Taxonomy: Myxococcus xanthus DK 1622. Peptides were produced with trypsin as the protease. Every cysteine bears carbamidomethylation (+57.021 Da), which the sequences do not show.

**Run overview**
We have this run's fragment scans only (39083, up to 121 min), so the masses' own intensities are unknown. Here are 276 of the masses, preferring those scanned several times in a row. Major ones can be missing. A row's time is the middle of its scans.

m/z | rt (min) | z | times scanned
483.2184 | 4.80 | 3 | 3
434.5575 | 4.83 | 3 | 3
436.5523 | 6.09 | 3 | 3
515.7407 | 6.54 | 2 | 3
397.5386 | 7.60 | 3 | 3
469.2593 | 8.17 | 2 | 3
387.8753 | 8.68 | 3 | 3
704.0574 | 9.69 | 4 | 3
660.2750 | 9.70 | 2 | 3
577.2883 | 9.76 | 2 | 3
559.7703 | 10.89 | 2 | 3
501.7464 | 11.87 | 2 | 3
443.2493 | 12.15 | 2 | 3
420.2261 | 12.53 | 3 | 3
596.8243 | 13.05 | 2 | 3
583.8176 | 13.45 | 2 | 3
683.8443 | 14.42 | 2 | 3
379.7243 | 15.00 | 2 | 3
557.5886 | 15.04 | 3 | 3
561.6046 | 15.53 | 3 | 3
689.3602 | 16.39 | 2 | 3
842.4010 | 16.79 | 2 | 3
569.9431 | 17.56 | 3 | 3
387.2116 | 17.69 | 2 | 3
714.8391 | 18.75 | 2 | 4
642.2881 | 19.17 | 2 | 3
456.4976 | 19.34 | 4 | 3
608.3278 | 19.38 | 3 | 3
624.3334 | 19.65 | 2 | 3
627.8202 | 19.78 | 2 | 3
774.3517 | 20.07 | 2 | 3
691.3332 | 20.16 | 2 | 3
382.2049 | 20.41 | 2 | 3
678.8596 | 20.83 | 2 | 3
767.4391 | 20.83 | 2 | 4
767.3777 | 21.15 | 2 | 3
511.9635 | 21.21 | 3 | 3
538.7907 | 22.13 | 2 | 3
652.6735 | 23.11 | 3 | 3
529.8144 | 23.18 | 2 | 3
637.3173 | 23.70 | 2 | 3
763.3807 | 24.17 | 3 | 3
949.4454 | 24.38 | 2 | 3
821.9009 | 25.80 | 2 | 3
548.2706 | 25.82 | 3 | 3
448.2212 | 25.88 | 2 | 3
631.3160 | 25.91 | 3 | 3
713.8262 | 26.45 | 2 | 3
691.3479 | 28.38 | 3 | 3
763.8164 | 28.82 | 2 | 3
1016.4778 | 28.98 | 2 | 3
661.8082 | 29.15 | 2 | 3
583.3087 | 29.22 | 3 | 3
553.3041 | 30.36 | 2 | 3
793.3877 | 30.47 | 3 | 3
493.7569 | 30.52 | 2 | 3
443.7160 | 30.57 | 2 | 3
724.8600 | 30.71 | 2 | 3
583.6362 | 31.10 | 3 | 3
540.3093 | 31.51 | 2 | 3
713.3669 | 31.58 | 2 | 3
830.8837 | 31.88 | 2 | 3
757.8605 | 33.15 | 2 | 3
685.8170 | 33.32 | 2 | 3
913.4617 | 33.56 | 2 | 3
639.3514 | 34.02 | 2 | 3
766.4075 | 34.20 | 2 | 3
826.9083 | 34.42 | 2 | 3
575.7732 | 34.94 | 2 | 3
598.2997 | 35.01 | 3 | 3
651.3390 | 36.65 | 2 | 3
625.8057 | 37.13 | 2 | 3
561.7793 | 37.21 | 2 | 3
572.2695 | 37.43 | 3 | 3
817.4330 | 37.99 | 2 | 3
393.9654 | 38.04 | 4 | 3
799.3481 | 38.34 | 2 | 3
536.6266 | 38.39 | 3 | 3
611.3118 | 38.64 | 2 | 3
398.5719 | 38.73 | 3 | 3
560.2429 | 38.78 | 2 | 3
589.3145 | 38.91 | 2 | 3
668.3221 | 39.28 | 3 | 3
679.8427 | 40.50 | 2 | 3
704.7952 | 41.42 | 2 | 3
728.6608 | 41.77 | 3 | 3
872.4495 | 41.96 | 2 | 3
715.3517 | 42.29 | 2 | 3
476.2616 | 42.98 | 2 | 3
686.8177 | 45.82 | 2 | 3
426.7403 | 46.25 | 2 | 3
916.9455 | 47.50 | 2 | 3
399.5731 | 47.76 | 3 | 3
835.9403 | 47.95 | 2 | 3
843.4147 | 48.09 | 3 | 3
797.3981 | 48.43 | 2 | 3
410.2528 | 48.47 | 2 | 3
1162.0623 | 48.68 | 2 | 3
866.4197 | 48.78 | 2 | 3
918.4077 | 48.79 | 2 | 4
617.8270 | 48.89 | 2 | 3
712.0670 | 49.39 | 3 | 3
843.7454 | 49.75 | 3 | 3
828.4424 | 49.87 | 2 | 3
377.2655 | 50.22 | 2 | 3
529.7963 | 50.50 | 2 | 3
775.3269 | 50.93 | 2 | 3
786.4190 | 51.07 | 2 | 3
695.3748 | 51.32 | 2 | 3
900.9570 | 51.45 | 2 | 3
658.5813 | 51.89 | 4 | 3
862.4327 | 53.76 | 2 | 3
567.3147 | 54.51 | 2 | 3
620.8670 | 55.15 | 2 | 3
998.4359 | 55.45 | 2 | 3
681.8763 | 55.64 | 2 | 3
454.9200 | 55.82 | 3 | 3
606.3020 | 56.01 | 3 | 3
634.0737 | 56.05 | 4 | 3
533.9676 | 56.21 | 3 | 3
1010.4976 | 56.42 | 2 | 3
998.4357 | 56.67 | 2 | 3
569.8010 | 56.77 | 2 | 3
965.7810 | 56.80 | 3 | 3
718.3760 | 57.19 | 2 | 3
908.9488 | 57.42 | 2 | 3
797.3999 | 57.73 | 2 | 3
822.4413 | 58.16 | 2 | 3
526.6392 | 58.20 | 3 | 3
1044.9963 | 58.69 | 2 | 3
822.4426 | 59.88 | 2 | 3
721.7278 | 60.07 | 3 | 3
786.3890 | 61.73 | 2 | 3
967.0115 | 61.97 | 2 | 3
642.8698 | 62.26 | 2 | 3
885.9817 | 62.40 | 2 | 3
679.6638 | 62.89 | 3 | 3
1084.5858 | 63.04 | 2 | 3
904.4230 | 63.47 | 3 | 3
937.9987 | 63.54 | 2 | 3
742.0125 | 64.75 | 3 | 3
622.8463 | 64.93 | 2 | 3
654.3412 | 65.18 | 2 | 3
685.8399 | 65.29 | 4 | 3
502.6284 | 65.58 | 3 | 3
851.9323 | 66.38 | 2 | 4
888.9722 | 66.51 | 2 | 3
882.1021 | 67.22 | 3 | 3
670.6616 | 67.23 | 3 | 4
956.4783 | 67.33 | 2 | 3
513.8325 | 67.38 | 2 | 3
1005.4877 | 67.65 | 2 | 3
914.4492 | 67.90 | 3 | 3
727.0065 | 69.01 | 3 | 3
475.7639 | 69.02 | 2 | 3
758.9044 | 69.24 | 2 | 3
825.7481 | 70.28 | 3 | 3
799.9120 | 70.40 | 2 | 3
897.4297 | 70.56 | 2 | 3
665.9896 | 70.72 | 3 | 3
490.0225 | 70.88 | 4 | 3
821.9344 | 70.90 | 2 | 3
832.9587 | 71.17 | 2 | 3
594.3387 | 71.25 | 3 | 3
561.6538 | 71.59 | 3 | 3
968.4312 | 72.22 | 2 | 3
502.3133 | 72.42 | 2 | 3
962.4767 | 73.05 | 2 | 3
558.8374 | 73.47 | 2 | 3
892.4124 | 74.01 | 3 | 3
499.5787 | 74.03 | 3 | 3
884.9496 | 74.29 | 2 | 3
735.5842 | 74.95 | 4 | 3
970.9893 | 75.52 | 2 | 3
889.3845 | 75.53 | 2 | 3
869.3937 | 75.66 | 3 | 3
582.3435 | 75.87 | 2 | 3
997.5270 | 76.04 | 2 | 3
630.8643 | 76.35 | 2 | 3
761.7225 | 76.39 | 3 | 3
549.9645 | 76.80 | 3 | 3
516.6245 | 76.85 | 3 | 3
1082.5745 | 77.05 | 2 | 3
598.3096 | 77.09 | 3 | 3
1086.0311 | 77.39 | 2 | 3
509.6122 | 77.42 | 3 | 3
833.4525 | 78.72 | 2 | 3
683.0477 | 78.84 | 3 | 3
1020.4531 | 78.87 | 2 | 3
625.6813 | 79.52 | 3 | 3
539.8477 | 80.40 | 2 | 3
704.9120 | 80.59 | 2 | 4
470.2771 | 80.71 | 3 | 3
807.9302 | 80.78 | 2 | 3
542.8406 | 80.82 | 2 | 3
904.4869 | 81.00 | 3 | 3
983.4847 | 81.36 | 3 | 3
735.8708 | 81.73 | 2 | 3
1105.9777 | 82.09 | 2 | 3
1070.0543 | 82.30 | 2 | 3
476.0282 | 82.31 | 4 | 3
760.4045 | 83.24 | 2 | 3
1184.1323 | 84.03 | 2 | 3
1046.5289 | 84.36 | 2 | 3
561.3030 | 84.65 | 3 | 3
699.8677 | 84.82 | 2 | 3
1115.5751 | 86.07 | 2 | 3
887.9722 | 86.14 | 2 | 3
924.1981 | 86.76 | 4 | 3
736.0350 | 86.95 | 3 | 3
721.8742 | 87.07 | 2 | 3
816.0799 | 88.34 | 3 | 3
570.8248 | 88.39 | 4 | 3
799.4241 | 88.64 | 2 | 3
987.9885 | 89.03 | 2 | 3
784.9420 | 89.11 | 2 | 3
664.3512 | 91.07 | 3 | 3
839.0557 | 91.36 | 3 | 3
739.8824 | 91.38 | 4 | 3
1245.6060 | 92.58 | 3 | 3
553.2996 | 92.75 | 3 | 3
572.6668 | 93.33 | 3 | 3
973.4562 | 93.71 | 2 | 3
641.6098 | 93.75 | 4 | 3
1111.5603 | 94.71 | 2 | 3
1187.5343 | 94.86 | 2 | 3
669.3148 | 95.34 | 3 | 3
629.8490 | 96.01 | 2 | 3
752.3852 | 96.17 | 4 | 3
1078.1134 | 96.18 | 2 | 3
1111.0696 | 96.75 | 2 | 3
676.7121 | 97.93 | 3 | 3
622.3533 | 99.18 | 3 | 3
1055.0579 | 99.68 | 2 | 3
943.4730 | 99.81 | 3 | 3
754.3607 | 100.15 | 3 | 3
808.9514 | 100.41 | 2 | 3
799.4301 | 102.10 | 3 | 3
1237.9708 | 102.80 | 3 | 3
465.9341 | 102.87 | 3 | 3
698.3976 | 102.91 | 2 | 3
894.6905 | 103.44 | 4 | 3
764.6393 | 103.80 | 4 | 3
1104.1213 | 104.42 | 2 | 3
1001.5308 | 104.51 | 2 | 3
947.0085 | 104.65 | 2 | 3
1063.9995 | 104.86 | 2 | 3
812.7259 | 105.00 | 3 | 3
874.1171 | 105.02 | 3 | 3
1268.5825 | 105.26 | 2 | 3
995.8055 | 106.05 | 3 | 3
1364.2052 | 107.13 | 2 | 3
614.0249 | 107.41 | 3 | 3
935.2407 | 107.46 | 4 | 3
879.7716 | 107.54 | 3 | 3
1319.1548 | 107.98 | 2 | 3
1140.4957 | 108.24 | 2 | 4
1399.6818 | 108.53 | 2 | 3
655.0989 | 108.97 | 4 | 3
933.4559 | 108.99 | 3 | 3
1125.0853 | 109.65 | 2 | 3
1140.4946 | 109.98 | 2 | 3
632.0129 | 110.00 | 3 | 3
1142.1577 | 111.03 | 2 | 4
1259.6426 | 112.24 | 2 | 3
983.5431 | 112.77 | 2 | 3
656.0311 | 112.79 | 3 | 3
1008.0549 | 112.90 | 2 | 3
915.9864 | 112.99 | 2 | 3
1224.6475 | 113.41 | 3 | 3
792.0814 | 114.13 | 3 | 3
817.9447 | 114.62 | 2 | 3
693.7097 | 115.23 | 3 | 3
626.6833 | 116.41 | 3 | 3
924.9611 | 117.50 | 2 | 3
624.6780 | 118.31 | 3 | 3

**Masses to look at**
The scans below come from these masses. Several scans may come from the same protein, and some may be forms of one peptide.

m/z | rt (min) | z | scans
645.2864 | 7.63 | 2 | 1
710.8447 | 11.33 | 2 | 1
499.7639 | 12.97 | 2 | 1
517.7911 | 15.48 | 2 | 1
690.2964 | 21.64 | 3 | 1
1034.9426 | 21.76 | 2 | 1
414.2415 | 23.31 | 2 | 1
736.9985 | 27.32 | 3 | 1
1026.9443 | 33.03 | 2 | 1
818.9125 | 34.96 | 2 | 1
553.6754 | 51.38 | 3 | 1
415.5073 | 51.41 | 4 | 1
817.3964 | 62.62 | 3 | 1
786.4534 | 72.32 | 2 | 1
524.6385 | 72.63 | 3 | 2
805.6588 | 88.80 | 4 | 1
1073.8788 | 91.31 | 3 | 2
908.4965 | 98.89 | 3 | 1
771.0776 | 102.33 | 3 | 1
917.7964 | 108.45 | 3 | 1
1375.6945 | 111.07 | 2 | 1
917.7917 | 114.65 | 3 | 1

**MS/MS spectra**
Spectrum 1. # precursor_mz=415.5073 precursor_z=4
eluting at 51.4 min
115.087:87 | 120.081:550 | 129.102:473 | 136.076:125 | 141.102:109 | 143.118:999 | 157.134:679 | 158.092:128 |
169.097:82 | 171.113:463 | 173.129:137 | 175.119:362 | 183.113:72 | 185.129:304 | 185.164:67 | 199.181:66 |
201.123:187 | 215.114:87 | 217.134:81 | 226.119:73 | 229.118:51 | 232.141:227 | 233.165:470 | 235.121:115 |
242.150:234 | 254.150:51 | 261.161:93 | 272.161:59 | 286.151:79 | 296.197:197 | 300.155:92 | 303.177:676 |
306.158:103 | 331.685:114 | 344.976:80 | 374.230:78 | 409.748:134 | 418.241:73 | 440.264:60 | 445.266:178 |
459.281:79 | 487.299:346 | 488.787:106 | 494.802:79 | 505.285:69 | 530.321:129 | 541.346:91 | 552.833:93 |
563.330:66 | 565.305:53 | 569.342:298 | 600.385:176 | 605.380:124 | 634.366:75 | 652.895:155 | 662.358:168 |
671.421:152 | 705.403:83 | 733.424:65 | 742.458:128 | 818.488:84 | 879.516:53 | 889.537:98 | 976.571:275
Sequences that fit: {"AVALSIKPHAAIALAGR": "near certain"}
Assigned peaks:
mz,ion
175.119,y1
232.141,y2
303.177,y3
487.299,y5
600.385,y6
671.421,y7
742.458,y8
879.516,y9
440.264,y9^2
976.571,y10
488.787,y10^2
552.833,y11^2
652.895,y13^2
171.113,b2
242.150,b3
459.281,b9^2
494.802,b10^2
530.321,b11^2
158.092,y1-NH3
215.114,y2-NH3
286.151,y3-NH3
143.118,a2
157.134,internal AL-CO
173.129,internal LS-CO
183.113,internal LS-H2O
185.129,internal AL
201.123,internal LS
235.121,internal PH
254.150,internal ALS-H2O
272.161,internal ALS
306.158,internal PHA

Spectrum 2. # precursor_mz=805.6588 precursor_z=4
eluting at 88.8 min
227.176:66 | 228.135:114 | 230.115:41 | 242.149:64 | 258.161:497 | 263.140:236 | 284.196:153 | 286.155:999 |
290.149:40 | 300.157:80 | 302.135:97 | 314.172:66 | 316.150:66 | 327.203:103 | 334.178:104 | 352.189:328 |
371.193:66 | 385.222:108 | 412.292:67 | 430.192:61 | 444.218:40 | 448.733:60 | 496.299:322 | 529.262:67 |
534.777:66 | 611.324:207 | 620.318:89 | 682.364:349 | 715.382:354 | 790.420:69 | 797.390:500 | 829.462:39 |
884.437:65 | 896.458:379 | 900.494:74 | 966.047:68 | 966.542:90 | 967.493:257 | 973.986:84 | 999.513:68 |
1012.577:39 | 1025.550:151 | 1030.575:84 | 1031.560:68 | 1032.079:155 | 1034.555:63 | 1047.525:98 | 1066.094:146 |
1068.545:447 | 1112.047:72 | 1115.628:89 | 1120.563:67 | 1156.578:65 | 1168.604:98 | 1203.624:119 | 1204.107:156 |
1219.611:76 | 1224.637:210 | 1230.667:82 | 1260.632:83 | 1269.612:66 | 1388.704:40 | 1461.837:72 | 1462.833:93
Sequences that fit: {"VWVSDINPASVQHAVTQYGVTAVDADALHR": "very likely"}
Assigned peaks:
mz,ion
496.299,y4
611.324,y5
682.364,y6
797.390,y7
896.458,y8
448.733,y8^2
967.493,y9
1068.545,y10
534.777,y10^2
1224.637,y12
1203.624,y23^2
1260.632,y24^2
286.155,b2
385.222,b3
1168.604,b11
258.161,a2
228.135,internal IN
230.115,internal TQ
300.157,internal DAL
302.135,internal VSD
316.150,internal SDI
371.193,internal ADAL
430.192,internal SDIN
620.318,internal PASVQH

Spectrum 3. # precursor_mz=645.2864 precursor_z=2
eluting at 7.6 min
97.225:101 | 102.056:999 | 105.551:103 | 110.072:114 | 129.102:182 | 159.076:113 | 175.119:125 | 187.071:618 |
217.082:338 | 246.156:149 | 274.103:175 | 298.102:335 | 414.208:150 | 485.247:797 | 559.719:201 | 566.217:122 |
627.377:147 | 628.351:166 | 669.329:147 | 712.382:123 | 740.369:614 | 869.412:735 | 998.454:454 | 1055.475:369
Sequences that fit: {"RQEAPSAEEGES": "near certain"}
Assigned peaks:
mz,ion
414.208,b3
485.247,b4
669.329,b6
740.369,b7
869.412,b8
998.454,b9
1055.475,b10
217.082,y2-H2O
274.103,y3-H2O
159.076,internal SA
187.071,internal EG
102.056,E immonium

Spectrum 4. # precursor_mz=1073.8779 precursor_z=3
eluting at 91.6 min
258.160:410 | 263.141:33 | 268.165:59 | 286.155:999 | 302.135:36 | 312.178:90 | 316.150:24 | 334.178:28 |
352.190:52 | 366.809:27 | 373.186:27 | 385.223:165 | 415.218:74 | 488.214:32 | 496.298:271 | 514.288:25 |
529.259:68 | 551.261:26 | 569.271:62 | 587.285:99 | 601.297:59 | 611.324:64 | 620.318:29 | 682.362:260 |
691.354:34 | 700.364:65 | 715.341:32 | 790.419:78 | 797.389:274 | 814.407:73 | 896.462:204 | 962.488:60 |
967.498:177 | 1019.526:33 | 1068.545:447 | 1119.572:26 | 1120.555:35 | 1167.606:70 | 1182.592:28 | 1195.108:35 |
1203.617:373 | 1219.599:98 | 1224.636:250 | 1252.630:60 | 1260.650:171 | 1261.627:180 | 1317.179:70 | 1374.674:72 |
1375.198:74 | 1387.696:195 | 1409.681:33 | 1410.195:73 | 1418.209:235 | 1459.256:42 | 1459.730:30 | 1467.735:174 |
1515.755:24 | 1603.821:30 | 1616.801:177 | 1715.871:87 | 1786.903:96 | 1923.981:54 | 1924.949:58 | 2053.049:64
The same neutral mass as scan 2, in a different charge state, but 3 min later. Shared peaks include scan 2's y6, y7, y8, y9, y10, y12, y23^2 and y24^2.
Sequences that fit: {"VWVSDINPASVQHAVTQYGVTAVDADALHR": "near certain"}
Assigned peaks:
mz,ion
312.178,y2
496.298,y4
611.324,y5
682.362,y6
797.389,y7
896.462,y8
967.498,y9
1068.545,y10
1167.606,y11
1224.636,y12
1387.696,y13
1515.755,y14
1616.801,y15
1715.871,y16
1786.903,y17
1923.981,y18
962.488,y18^2
1119.572,y21^2
1203.617,y23^2
1260.650,y24^2
1317.179,y25^2
1374.674,y26^2
1418.209,y27^2
1467.735,y28^2
286.155,b2
385.223,b3
587.285,b5
700.364,b6
814.407,b7
1603.821,b15
1195.108,y23-NH3^2
1409.681,y27-NH3^2
569.271,b5-H2O
258.160,a2
302.135,internal VSD
316.150,internal SDI
373.186,internal WVS
415.218,internal VSDI
488.214,internal WVSD
620.318,internal PASVQH
1410.195,y27-NH3^2 13C

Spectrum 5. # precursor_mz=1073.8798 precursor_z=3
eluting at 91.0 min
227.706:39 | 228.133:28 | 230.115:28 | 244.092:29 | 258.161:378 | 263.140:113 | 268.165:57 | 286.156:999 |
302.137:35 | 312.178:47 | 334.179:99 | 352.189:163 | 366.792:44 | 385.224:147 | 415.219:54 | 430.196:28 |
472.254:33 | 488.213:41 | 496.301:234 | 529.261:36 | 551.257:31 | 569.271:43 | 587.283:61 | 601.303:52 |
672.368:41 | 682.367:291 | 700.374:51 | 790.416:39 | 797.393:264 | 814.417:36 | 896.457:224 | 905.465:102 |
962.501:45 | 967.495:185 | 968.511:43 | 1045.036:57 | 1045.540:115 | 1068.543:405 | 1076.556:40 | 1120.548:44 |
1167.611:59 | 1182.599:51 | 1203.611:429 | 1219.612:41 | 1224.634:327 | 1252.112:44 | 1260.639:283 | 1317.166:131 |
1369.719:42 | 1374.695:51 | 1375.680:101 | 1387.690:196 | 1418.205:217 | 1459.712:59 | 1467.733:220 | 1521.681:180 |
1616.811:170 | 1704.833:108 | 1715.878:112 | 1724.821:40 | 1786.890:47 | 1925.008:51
Same precursor as scan 4. The peaks in common include scan 4's y17, y18^2, y23^2, y24^2, y25^2, y26^2, y27^2 and y28^2.
Sequences that fit: {"VWVSDINPASVQHAVTQYGVTAVDADALHR": "near certain"}
Assigned peaks:
mz,ion
312.178,y2
496.301,y4
682.367,y6
797.393,y7
896.457,y8
967.495,y9
1068.543,y10
1167.611,y11
1224.634,y12
1387.690,y13
1616.811,y15
1715.878,y16
1786.890,y17
962.501,y18^2
1203.611,y23^2
1260.639,y24^2
1317.166,y25^2
1374.695,y26^2
1418.205,y27^2
1467.733,y28^2
286.156,b2
385.224,b3
472.254,b4
587.283,b5
700.374,b6
814.417,b7
1076.556,b20^2
1252.112,y24-NH3^2
569.271,b5-H2O
258.161,a2
672.368,a6
228.133,internal IN
230.115,internal TQ
302.137,internal VSD
415.219,internal VSDI
430.196,internal SDIN
488.213,internal WVSD

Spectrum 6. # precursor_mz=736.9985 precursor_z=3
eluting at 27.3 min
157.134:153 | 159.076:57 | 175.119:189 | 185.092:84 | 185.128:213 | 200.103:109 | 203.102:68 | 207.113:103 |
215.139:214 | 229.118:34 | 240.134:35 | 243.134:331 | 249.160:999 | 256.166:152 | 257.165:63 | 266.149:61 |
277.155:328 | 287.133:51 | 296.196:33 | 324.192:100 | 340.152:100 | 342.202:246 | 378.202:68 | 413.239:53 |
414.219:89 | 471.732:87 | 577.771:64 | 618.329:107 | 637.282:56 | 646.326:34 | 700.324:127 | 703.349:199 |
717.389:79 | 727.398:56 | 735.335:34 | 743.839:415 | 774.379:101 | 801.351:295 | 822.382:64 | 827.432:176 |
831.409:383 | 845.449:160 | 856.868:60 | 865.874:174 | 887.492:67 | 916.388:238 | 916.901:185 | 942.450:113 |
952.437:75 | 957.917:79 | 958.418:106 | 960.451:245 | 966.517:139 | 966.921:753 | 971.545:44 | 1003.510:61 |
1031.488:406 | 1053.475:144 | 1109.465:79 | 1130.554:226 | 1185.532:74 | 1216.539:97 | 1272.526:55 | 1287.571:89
Sequences that fit: {"YITTEDSGTSPDDMEHVRR": "near certain"}
Assigned peaks:
mz,ion
175.119,y1
827.432,y6
414.219,y6^2
942.450,y7
471.732,y7^2
577.771,y9^2
700.324,y12^2
743.839,y13^2
801.351,y14^2
865.874,y15^2
966.921,y17^2
277.155,b2
378.202,b3
856.868,y15-H2O^2
957.917,y17-H2O^2
249.160,a2
159.076,internal GT
185.092,internal SP
203.102,internal TT
215.139,internal IT
958.418,y17-H2O^2 13C

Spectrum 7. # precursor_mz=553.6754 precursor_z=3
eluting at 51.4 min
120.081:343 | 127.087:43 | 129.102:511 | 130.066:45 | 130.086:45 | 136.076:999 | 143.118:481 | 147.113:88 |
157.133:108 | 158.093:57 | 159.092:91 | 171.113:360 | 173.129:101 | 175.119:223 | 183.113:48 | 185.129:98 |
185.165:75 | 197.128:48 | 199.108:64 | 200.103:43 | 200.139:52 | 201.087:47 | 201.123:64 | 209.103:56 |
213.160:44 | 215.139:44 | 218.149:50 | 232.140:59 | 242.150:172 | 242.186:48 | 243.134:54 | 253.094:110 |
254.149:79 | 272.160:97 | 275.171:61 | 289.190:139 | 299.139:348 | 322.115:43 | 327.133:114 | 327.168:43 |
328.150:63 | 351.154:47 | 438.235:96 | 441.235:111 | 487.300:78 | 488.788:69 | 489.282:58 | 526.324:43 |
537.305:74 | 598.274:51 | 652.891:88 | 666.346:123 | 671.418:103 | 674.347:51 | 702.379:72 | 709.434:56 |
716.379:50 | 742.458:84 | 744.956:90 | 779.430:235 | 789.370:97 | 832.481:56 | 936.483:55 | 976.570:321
Same neutral mass as scan 1, at another charge and at about the same time. The peaks in common include that scan's y1, y2, y5, y7, y8, y10, y10^2 and y13^2.
Sequences that fit: {"AVALSIKPHAAIALAGR": "near certain"}
Assigned peaks:
mz,ion
175.119,y1
232.140,y2
487.300,y5
671.418,y7
742.458,y8
976.570,y10
488.788,y10^2
652.891,y13^2
709.434,y14^2
744.956,y15^2
171.113,b2
242.150,b3
158.093,y1-NH3
143.118,a2
254.149,internal ALS-H2O
272.160,internal ALS
Likely also present: YYIEVYGAK [z=2] - y1 147.113, y2 218.149, y3 275.171, b2 327.133, y4 438.235, y5 537.305, y6 666.346, y7 779.430

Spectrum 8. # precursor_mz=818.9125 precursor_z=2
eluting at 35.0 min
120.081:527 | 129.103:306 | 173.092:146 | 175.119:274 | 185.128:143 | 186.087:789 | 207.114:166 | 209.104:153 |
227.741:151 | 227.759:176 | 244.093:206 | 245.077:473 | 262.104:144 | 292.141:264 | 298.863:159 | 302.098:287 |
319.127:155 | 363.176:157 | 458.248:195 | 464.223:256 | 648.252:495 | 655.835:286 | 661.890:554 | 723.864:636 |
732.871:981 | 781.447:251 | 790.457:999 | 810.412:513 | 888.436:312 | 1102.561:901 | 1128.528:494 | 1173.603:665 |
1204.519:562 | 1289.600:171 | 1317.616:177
Sequences that fit: {"TAPGHATLSTGANPWR": "very likely"}
Assigned peaks:
mz,ion
175.119,y1
458.248,y3
888.436,y8
1102.561,y10
1173.603,y11
655.835,y12^2
732.871,y14^2
173.092,b2
464.223,b5
723.864,y14-H2O^2
810.412,prec-NH3^2
292.141,internal PGH
363.176,internal APGH

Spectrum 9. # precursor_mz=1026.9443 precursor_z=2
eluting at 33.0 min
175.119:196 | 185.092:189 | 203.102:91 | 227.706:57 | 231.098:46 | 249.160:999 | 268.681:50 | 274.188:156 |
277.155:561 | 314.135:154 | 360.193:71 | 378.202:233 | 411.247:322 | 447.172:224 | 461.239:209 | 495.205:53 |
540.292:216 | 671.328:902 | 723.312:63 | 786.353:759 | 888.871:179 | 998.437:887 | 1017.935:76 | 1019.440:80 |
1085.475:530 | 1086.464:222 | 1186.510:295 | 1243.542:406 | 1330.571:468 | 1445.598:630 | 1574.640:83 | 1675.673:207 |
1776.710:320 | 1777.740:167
Compared with scan 6, this peptide measures about 156.10 Da lighter. The peaks in common include scan 6's b2, b3 and y1. Shifted by that mass, divided by the ion's charge: scan 6's y6 to 671.328 (y5 here), y7 to 786.353 (y6 here), y17^2 to 888.871 (y16^2 here).
Sequences that fit: {"YITTEDSGTSPDDMEHVR": "near certain"}
Assigned peaks:
mz,ion
175.119,y1
274.188,y2
411.247,y3
540.292,y4
671.328,y5
786.353,y6
998.437,y8
1085.475,y9
1186.510,y10
1243.542,y11
1330.571,y12
1445.598,y13
1574.640,y14
1675.673,y15
888.871,y16^2
277.155,b2
378.202,b3
723.312,b6
360.193,b3-H2O
461.239,b4-H2O
249.160,a2
1017.935,prec-H2O^2
185.092,internal SP
203.102,internal TT
231.098,internal TE
447.172,internal TTED

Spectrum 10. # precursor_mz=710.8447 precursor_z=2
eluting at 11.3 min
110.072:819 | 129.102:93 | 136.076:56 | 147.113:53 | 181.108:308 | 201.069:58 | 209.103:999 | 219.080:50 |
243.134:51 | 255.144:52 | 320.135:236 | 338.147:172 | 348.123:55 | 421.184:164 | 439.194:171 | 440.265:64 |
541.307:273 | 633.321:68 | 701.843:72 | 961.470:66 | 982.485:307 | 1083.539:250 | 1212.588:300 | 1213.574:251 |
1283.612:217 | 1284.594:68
Sequences that fit: {"HAETPTQDTPAPR": "near certain"}
Assigned peaks:
mz,ion
440.265,y4
541.307,y5
982.485,y9
1083.539,y10
1212.588,y11
1283.612,y12
209.103,b2
338.147,b3
439.194,b4
255.144,y2-NH3
633.321,y12-H2O^2
320.135,b3-H2O
421.184,b4-H2O
181.108,a2
701.843,prec-H2O^2
110.072,H immonium

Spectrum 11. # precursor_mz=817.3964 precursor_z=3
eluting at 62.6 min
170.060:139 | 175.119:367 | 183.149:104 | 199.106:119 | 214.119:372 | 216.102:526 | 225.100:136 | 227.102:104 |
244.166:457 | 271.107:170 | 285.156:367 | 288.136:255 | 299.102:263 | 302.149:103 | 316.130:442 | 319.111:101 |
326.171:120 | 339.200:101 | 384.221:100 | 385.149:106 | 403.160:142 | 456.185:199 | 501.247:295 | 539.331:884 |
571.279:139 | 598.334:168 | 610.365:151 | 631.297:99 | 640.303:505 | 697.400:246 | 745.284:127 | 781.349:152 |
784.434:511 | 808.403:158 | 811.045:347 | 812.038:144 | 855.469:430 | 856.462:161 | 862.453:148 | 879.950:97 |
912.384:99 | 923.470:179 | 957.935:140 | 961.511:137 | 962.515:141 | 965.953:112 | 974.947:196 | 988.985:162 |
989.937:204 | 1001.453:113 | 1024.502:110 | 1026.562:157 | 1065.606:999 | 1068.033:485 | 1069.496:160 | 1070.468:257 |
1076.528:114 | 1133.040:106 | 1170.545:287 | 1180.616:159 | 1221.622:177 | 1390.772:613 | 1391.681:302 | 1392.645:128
Sequences that fit: {"WESAMSGSSHPLDPLASSAPPVAR": "near certain"}
Assigned peaks:
mz,ion
175.119,y1
539.331,y5
610.365,y6
697.400,y7
784.434,y8
855.469,y9
1065.606,y11
1390.772,y14
923.470,y19^2
1068.033,y22^2
316.130,b2
403.160,b3
385.149,b3-H2O
456.185,b4-H2O
288.136,a2
225.100,internal SH
326.171,internal PLD

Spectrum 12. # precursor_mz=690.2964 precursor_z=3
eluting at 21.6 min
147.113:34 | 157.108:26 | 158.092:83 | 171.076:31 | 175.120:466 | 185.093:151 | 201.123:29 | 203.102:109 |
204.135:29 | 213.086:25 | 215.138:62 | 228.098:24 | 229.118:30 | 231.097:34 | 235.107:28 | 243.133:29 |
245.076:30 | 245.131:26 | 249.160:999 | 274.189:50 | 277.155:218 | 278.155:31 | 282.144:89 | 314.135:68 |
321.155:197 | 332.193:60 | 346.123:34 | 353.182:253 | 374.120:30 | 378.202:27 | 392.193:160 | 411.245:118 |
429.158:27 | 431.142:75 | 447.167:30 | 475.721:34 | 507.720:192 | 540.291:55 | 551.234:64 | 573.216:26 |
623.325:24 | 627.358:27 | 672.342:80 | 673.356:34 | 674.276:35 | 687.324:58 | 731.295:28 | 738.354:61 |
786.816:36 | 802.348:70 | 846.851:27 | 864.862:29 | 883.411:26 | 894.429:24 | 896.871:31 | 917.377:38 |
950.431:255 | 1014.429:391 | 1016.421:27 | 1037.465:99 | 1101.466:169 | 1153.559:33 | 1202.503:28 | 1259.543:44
Compared with scan 9, the neutral mass is about 15.99 Da heavier. Shared peaks include that scan's b2, b3, y1, y2, y3 and y4. Moved by the same mass: that scan's y5 to 687.324, y6 to 802.348, y8 to 1014.429, y9 to 1101.466, y10 to 1202.503.
Sequences that fit: {"YITTEDSGTSPDDM[+15.9949]EHVR": "near certain"}
Assigned peaks:
mz,ion
175.120,y1
274.189,y2
411.245,y3
540.291,y4
687.324,y5
802.348,y6
917.377,y7
1014.429,y8
507.720,y8^2
1101.466,y9
551.234,y9^2
1202.503,y10
1259.543,y11
731.295,y13^2
896.871,y16^2
277.155,b2
378.202,b3
157.108,y1-H2O
158.092,y1-NH3
623.325,y5-CH4SO
738.354,y6-CH4SO
950.431,y8-CH4SO
475.721,y8-CH4SO^2
1037.465,y9-CH4SO
786.816,y14-H2O^2
249.160,a2
185.093,internal SP
203.102,internal TT
213.086,internal PD
215.138,internal IT
231.097,internal TE
245.076,internal ED
346.123,internal TED

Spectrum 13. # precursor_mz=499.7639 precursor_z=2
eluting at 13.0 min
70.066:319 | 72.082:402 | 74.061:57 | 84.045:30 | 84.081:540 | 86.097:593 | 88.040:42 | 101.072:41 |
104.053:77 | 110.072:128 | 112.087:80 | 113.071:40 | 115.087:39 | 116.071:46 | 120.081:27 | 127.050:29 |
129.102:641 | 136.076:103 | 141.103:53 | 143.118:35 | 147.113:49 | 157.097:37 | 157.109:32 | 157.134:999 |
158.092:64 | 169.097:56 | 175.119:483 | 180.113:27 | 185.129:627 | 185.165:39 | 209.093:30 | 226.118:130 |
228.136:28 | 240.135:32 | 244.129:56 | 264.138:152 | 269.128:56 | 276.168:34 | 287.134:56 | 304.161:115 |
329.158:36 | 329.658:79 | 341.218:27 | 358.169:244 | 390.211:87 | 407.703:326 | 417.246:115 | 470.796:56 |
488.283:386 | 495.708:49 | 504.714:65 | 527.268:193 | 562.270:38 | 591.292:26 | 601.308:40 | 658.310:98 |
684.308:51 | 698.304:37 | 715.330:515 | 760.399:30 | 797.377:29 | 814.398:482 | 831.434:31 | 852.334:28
Sequences that fit: {"AIVGMHNTR": "near certain"}
Assigned peaks:
mz,ion
175.119,y1
276.168,y2
390.211,y3
527.268,y4
264.138,y4^2
658.310,y5
329.658,y5^2
715.330,y6
358.169,y6^2
814.398,y7
407.703,y7^2
185.129,b2
341.218,b4
157.109,y1-H2O
158.092,y1-NH3
698.304,y6-NH3
797.377,y7-NH3
157.134,a2
129.102,internal VG-CO
157.097,internal VG
72.082,V immonium
74.061,T immonium
86.097,L/I immonium
104.053,M immonium
110.072,H immonium
112.087,R-NH3 immonium

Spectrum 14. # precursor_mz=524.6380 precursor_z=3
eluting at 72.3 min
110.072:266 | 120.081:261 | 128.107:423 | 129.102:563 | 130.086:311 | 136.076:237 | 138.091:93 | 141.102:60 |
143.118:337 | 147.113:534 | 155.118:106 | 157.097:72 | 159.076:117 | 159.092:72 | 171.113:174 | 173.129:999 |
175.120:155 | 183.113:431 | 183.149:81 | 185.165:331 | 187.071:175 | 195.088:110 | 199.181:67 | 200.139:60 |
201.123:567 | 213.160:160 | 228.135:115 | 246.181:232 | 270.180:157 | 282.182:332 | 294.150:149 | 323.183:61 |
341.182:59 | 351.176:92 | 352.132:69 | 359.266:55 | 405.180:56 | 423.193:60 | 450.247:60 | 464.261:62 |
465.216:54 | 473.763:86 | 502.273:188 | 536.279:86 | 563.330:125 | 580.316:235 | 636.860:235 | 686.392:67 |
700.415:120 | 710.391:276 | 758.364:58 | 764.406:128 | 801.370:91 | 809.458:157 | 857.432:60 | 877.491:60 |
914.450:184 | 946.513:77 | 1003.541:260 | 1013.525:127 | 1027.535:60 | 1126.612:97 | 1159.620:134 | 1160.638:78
Sequences that fit: {"VTVLGVGHVGMYLVK": "near certain"}
Assigned peaks:
mz,ion
147.113,y1
246.181,y2
359.266,y3
710.391,y6
809.458,y7
946.513,y8
473.763,y8^2
1003.541,y9
502.273,y9^2
1159.620,y11
580.316,y11^2
636.860,y12^2
686.392,y13^2
201.123,b2
129.102,y1-H2O
130.086,y1-NH3
183.113,b2-H2O
282.182,b3-H2O
173.129,a2
143.118,internal LG-CO
157.097,internal GV
171.113,internal LG
185.165,internal VL-CO
195.088,internal GH
213.160,internal VL
270.180,internal VLG
351.176,internal GVGH
352.132,internal GMY
465.216,internal GMYL
110.072,H immonium
136.076,Y immonium

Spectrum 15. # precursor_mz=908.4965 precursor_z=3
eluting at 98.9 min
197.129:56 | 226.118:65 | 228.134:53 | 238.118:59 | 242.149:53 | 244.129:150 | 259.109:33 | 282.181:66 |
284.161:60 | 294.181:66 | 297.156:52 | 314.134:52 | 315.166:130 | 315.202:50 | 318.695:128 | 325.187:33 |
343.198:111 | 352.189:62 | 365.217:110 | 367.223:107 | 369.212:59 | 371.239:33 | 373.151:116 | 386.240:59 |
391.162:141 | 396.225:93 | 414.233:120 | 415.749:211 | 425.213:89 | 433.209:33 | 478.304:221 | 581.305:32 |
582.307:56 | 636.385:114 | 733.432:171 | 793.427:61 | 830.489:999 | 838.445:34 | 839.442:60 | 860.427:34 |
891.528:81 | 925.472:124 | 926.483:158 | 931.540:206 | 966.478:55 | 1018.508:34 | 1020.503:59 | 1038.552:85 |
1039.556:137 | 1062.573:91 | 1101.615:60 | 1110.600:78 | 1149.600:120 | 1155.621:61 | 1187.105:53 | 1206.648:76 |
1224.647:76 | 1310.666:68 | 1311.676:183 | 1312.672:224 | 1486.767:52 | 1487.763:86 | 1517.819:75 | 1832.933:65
Sequences that fit: {"TAAVAPPVALPSMPSALSMTPPPPAPVR": "very likely"}
Assigned peaks:
mz,ion
371.239,y3
636.385,y6
318.695,y6^2
733.432,y7
367.223,y7^2
830.489,y8
415.749,y8^2
931.540,y9
1062.573,y10
1149.600,y11
1517.819,y15
1832.933,y18
1155.621,y23^2
244.129,b3
343.198,b4
414.233,b5
891.528,b10
1206.648,b13
226.118,b3-H2O
325.187,b4-H2O
396.225,b5-H2O
315.202,a4
386.240,a5
197.129,internal PV
242.149,internal AAV
282.181,internal ALP
294.181,internal PPV
365.217,internal VAPP
369.212,internal ALPS
433.209,internal LSMT
478.304,internal PPVAL

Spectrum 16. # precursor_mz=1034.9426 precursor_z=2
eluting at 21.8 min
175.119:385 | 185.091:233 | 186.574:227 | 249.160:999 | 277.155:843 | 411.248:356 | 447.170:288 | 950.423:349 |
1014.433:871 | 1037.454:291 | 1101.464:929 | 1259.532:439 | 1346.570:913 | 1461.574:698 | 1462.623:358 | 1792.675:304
The same neutral mass as scan 12, at another charge and at about the same time. Shared peaks include scan 12's b2, y1, y3, y8, y9 and y11.
Sequences that fit: {"YITTEDSGTSPDDM[+15.9949]EHVR": "very likely"}
Assigned peaks:
mz,ion
175.119,y1
411.248,y3
1014.433,y8
1101.464,y9
1259.532,y11
1346.570,y12
277.155,b2
249.160,a2
185.091,internal SP
447.170,internal TTED

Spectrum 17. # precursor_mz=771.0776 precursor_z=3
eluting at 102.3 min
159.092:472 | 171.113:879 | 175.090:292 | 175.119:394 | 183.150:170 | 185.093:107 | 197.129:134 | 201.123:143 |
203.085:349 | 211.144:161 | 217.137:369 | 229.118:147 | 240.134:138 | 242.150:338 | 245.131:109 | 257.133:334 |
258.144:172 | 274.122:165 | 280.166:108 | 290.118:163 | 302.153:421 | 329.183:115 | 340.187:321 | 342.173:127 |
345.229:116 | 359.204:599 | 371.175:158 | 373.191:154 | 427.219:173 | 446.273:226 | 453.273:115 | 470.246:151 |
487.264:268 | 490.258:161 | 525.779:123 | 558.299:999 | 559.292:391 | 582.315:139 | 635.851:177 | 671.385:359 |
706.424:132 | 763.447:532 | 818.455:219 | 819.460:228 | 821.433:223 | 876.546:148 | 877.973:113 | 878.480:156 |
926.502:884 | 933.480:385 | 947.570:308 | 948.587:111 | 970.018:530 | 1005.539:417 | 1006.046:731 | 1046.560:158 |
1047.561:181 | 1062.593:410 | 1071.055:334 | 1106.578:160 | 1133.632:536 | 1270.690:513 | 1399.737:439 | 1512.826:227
Sequences that fit: {"VAMASPLEIEHADALGFITGLR": "near certain"}
Assigned peaks:
mz,ion
175.119,y1
345.229,y3
446.273,y4
706.424,y6
763.447,y7
947.570,y9
1062.593,y10
1133.632,y11
1270.690,y12
635.851,y12^2
1399.737,y13
1512.826,y14
821.433,y15^2
877.973,y16^2
926.502,y17^2
970.018,y18^2
1005.539,y19^2
1071.055,y20^2
1106.578,y21^2
171.113,b2
302.153,b3
373.191,b4
933.480,b18^2
175.090,internal AM-CO
183.150,internal PL-CO
185.093,internal SP
203.085,internal AM
211.144,internal PL
242.150,internal ALG
274.122,internal AMA
290.118,internal MAS
340.187,internal PLE
427.219,internal SPLE
453.273,internal PLEI
582.315,internal PLEIE
878.480,y16^2 13C
1006.046,y19^2 13C

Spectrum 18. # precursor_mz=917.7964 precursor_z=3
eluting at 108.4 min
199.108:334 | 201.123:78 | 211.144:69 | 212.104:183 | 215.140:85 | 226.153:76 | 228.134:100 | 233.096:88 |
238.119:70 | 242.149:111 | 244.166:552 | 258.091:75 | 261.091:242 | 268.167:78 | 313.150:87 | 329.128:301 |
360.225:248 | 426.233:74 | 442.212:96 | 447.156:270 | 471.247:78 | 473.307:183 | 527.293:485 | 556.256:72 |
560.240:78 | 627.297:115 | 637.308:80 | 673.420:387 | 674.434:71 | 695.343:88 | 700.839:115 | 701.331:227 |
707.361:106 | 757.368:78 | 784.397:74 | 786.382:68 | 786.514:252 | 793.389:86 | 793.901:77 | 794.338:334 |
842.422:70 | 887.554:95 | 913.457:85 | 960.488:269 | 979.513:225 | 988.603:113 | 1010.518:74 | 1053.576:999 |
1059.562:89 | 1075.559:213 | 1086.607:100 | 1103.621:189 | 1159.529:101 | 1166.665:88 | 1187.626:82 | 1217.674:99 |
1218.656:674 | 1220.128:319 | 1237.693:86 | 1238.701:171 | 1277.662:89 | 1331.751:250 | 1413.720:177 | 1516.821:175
Sequences that fit: {"MEADIYAPCALGGAIN[+0.9840]DTTLSLLNVK": "near certain"}
Assigned peaks:
mz,ion
360.225,y3
473.307,y4
673.420,y6
786.514,y7
887.554,y8
988.603,y9
1103.621,y10
1218.656,y11
1331.751,y12
1516.821,y15
979.513,y19^2
261.091,b2
447.156,b4
560.240,b5
794.338,b7
1086.607,y10-NH3
233.096,a2
228.134,internal LGG
242.149,internal ALG
329.128,internal APC
442.212,internal PCAL
556.256,internal PCALGG

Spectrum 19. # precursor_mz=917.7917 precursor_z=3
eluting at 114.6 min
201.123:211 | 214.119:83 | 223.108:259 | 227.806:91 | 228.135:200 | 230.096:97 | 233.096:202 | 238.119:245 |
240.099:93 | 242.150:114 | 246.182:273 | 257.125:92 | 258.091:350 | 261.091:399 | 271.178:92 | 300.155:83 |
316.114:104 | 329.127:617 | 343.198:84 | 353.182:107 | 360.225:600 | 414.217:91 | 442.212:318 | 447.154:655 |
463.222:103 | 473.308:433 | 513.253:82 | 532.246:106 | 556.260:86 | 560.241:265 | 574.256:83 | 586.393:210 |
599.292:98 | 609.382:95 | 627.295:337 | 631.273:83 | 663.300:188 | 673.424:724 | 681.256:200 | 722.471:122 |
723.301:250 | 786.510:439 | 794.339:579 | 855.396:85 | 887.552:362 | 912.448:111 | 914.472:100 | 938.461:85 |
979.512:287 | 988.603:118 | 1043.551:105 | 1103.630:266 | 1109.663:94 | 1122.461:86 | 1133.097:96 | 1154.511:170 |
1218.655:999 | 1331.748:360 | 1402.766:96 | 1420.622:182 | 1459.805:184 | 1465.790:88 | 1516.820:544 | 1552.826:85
The same precursor as scan 18, but 6 min later. Recurring here: that scan's y7, y8, y9, y10, y11, y12, y15 and y19^2.
Sequences that fit: {"MEADIYAPCALGGAIN[+0.9840]DTTLSLLNVK": "near certain"}
Assigned peaks:
mz,ion
246.182,y2
360.225,y3
473.308,y4
586.393,y5
673.424,y6
786.510,y7
887.552,y8
988.603,y9
1103.630,y10
1218.655,y11
1331.748,y12
1402.766,y13
1459.805,y14
1516.820,y15
979.512,y19^2
261.091,b2
447.154,b4
560.241,b5
723.301,b6
794.339,b7
1122.461,b10
1420.622,b14
343.198,y3-NH3
233.096,a2
532.246,a5
201.123,internal LS
214.119,internal NV
228.135,internal LN
230.096,internal PC-CO
242.150,internal ALG
258.091,internal PC
300.155,internal ADI
316.114,internal EAD
329.127,internal APC
442.212,internal PCAL
463.222,internal ADIY

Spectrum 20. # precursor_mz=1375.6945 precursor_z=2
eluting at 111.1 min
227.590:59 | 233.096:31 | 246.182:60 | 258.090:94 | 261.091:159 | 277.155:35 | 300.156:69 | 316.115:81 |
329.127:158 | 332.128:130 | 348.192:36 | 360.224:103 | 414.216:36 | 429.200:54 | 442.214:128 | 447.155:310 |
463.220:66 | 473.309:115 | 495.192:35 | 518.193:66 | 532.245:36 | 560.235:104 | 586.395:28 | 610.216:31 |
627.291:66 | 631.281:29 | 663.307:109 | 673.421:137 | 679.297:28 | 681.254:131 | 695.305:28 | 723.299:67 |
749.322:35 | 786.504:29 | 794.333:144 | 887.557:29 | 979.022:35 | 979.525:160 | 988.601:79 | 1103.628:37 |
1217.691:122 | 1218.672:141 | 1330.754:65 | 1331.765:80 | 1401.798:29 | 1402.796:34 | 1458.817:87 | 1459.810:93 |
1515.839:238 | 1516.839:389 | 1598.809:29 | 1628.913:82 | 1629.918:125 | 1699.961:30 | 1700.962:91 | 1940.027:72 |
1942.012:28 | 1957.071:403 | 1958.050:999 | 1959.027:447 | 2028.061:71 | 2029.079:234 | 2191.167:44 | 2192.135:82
Relative to scan 19, the neutral mass is about 0.98 Da lighter. Shared peaks include scan 19's y3, y4, y5, y6, y7, y8, y9 and y10. Shifted by that mass: scan 19's y11 to 1217.691, y12 to 1330.754, y13 to 1401.798, y14 to 1458.817, y15 to 1515.839.
Sequences that fit: {"MEADIYAPCALGGAINDTTLSLLNVK": "near certain"}
Assigned peaks:
mz,ion
246.182,y2
360.224,y3
473.309,y4
586.395,y5
673.421,y6
786.504,y7
887.557,y8
988.601,y9
1103.628,y10
1217.691,y11
1330.754,y12
1401.798,y13
1458.817,y14
1515.839,y15
1628.913,y16
1699.961,y17
1957.071,y19
979.022,y19^2
2028.061,y20
2191.167,y21
261.091,b2
332.128,b3
447.155,b4
560.235,b5
723.299,b6
794.333,b7
1940.027,y19-NH3
233.096,a2
532.245,a5
695.305,a6
300.156,internal ADI
316.115,internal EAD
329.127,internal APC
348.192,internal IYA
429.200,internal EADI
442.214,internal PCAL
463.220,internal ADIY
1331.765,y12 13C
1402.796,y13 13C
1459.810,y14 13C
1516.839,y15 13C
1629.918,y16 13C

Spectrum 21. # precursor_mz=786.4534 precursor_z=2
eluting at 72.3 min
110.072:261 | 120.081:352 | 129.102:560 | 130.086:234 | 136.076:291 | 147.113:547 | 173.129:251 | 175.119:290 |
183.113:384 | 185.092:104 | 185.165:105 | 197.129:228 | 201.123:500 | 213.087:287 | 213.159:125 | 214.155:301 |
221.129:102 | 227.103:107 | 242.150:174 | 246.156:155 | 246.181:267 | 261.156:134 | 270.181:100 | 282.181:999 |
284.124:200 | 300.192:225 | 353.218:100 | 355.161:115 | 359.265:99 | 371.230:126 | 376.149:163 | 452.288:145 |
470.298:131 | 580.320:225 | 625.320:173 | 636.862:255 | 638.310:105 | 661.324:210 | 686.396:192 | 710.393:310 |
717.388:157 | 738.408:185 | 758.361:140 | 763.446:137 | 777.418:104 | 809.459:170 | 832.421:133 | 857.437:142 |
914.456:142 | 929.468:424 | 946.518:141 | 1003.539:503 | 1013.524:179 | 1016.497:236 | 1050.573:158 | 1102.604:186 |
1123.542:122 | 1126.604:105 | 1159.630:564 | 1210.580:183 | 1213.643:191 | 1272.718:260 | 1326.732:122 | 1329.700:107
Same neutral mass as scan 14, at another charge and at about the same time. Shared peaks include scan 14's y6, y7, y8, y9, y11, y11^2, y12^2 and y13^2.
Sequences that fit: {"VTVLGVGHVGMYLVK": "near certain"}
Assigned peaks:
mz,ion
147.113,y1
246.181,y2
359.265,y3
710.393,y6
809.459,y7
946.518,y8
1003.539,y9
1102.604,y10
1159.630,y11
580.320,y11^2
1272.718,y12
636.862,y12^2
686.396,y13^2
201.123,b2
300.192,b3
470.298,b5
763.446,b8
1050.573,b11
1213.643,b12
1326.732,b13
129.102,y1-H2O
130.086,y1-NH3
183.113,b2-H2O
282.181,b3-H2O
452.288,b5-H2O
173.129,a2
185.165,internal VL-CO
213.159,internal VL
270.181,internal VLG
371.230,internal TVLG
110.072,H immonium
136.076,Y immonium
Likely also present: LPADEVLPYDEVSPDAAAVTER [z=3] - y1 175.119, b6 625.320, y7 717.388, b7 738.408, y8 832.421, y9 929.468, y10 1016.497

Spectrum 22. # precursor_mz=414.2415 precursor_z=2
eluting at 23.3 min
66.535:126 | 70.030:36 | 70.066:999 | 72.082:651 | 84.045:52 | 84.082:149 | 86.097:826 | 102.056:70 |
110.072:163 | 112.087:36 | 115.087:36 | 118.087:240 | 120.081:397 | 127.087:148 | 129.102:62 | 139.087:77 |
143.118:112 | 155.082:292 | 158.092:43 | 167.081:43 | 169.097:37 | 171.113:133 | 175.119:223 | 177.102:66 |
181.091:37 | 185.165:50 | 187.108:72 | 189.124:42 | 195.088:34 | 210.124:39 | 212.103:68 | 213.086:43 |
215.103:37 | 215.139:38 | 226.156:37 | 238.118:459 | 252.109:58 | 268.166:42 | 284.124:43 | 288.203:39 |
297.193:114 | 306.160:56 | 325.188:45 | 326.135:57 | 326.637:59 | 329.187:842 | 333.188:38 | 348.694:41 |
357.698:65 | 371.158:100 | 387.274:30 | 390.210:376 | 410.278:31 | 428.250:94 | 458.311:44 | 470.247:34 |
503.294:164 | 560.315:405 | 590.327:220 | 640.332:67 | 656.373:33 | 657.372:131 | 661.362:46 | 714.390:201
Sequences that fit: {"LGPGLGGTR": "near certain"}
Assigned peaks:
mz,ion
175.119,y1
333.188,y3
390.210,y4
503.294,y5
560.315,y6
657.372,y7
329.187,y7^2
714.390,y8
357.698,y8^2
171.113,b2
268.166,b3
325.188,b4
158.092,y1-NH3
348.694,y8-H2O^2
143.118,a2
297.193,a4
127.087,internal GP-CO
155.082,internal GP
212.103,internal GPG
70.066,P immonium
86.097,L/I immonium
112.087,R-NH3 immonium

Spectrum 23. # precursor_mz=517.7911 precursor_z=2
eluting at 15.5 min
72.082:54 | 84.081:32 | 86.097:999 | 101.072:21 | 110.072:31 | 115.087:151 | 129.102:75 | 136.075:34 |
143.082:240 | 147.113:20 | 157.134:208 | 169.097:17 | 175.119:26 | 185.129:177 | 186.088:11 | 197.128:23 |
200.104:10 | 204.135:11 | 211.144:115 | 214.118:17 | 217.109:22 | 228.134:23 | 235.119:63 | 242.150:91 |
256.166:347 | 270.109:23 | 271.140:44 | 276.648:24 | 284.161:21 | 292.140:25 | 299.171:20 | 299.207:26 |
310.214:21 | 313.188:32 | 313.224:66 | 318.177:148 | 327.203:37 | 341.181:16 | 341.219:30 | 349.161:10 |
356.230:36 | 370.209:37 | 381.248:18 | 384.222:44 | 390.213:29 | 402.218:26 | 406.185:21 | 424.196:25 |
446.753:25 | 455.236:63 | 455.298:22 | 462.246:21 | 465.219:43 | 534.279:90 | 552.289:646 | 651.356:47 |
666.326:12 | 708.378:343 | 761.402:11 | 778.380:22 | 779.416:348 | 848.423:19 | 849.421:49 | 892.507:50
Sequences that fit: {"AALAGVPHGGGK": "near certain"}
Assigned peaks:
mz,ion
147.113,y1
204.135,y2
318.177,y4
455.236,y5
552.289,y6
276.648,y6^2
651.356,y7
708.378,y8
779.416,y9
390.213,y9^2
892.507,y10
446.753,y10^2
143.082,b2
256.166,b3
327.203,b4
384.222,b5
129.102,y1-H2O
115.087,a2
299.207,a4
356.230,a5
157.134,internal AL-CO
185.129,internal AL
197.128,internal VP
228.134,internal AGV
235.119,internal PH
242.150,internal LAG
292.140,internal PHG
313.188,internal ALAG
341.219,internal LAGV
349.161,internal PHGG
406.185,internal PHGGG
72.082,V immonium
84.081,K-NH3 immonium
86.097,L/I immonium
110.072,H immonium

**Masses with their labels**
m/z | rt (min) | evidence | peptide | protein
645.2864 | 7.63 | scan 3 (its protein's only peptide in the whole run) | RQEAPSAEEGES | VWA domain-containing protein (Q1D799) (rests on one peptide)
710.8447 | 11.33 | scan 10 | HAETPTQDTPAPR | General secretory system II protein E, N-terminal domain protein (Q1D888)
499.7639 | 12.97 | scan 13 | AIVGMHNTR | Glu/Leu/Phe/Val dehydrogenase family protein (Q1DDD9)
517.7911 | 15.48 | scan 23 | AALAGVPHGGGK | Glu/Leu/Phe/Val dehydrogenase family protein (Q1DDD9)
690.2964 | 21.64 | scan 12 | YITTEDSGTSPDDM[+15.9949]EHVR | Glu/Leu/Phe/Val dehydrogenase family protein (Q1DDD9)
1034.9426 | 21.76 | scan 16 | YITTEDSGTSPDDM[+15.9949]EHVR | Glu/Leu/Phe/Val dehydrogenase family protein (Q1DDD9)
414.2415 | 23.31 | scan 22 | LGPGLGGTR | Glu/Leu/Phe/Val dehydrogenase family protein (Q1DDD9)
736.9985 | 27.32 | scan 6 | YITTEDSGTSPDDMEHVRR | Glu/Leu/Phe/Val dehydrogenase family protein (Q1DDD9)
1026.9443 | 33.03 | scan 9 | YITTEDSGTSPDDMEHVR | Glu/Leu/Phe/Val dehydrogenase family protein (Q1DDD9)
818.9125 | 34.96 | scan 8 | TAPGHATLSTGANPWR | Type I phosphodiesterase/nucleotide pyrophosphatase family protein (Q1D3Z5)
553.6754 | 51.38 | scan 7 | AVALSIKPHAAIALAGR | Type I phosphodiesterase/nucleotide pyrophosphatase family protein (Q1D3Z5)
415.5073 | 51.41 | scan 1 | AVALSIKPHAAIALAGR | Type I phosphodiesterase/nucleotide pyrophosphatase family protein (Q1D3Z5)
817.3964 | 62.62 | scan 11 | WESAMSGSSHPLDPLASSAPPVAR | General secretory system II protein E, N-terminal domain protein (Q1D888)
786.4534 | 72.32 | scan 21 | VTVLGVGHVGMYLVK | Glu/Leu/Phe/Val dehydrogenase family protein (Q1DDD9)
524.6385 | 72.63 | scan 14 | VTVLGVGHVGMYLVK | Glu/Leu/Phe/Val dehydrogenase family protein (Q1DDD9)
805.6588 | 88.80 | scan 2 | VWVSDINPASVQHAVTQYGVTAVDADALHR | Glu/Leu/Phe/Val dehydrogenase family protein (Q1DDD9)
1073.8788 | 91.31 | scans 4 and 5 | VWVSDINPASVQHAVTQYGVTAVDADALHR | Glu/Leu/Phe/Val dehydrogenase family protein (Q1DDD9)
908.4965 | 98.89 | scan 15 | TAAVAPPVALPSMPSALSMTPPPPAPVR | General secretory system II protein E, N-terminal domain protein (Q1D888)
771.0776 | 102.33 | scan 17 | VAMASPLEIEHADALGFITGLR | General secretory system II protein E, N-terminal domain protein (Q1D888)
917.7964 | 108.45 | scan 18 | MEADIYAPCALGGAIN[+0.9840]DTTLSLLNVK | Glu/Leu/Phe/Val dehydrogenase family protein (Q1DDD9)
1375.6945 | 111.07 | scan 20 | MEADIYAPCALGGAINDTTLSLLNVK | Glu/Leu/Phe/Val dehydrogenase family protein (Q1DDD9)
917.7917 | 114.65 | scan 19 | MEADIYAPCALGGAIN[+0.9840]DTTLSLLNVK | Glu/Leu/Phe/Val dehydrogenase family protein (Q1DDD9)

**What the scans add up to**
- Scans 1, 7 and 8: 2 peptides of Type I phosphodiesterase/nucleotide pyrophosphatase family protein (MXAN_4457, Q1D3Z5). These scans cover residues 75-90 and 152-168 of its 542 residues.
- Scans 2, 4, 5, 6, 9, 12, 13, 14, 16, 18, 19, 20, 21, 22 and 23: 8 peptides of Glu/Leu/Phe/Val dehydrogenase family protein (MXAN_1074, Q1DDD9). These scans cover residues 27-44, 70-81, 111-129, 174-188 and 197-252 of its 343 residues.
- Scans 10, 11, 15 and 17: 4 peptides of General secretory system II protein E, N-terminal domain protein (MXAN_2924, Q1D888). These scans cover residues 100-121, 160-187, 222-245 and 1804-1816 of its 2136 residues.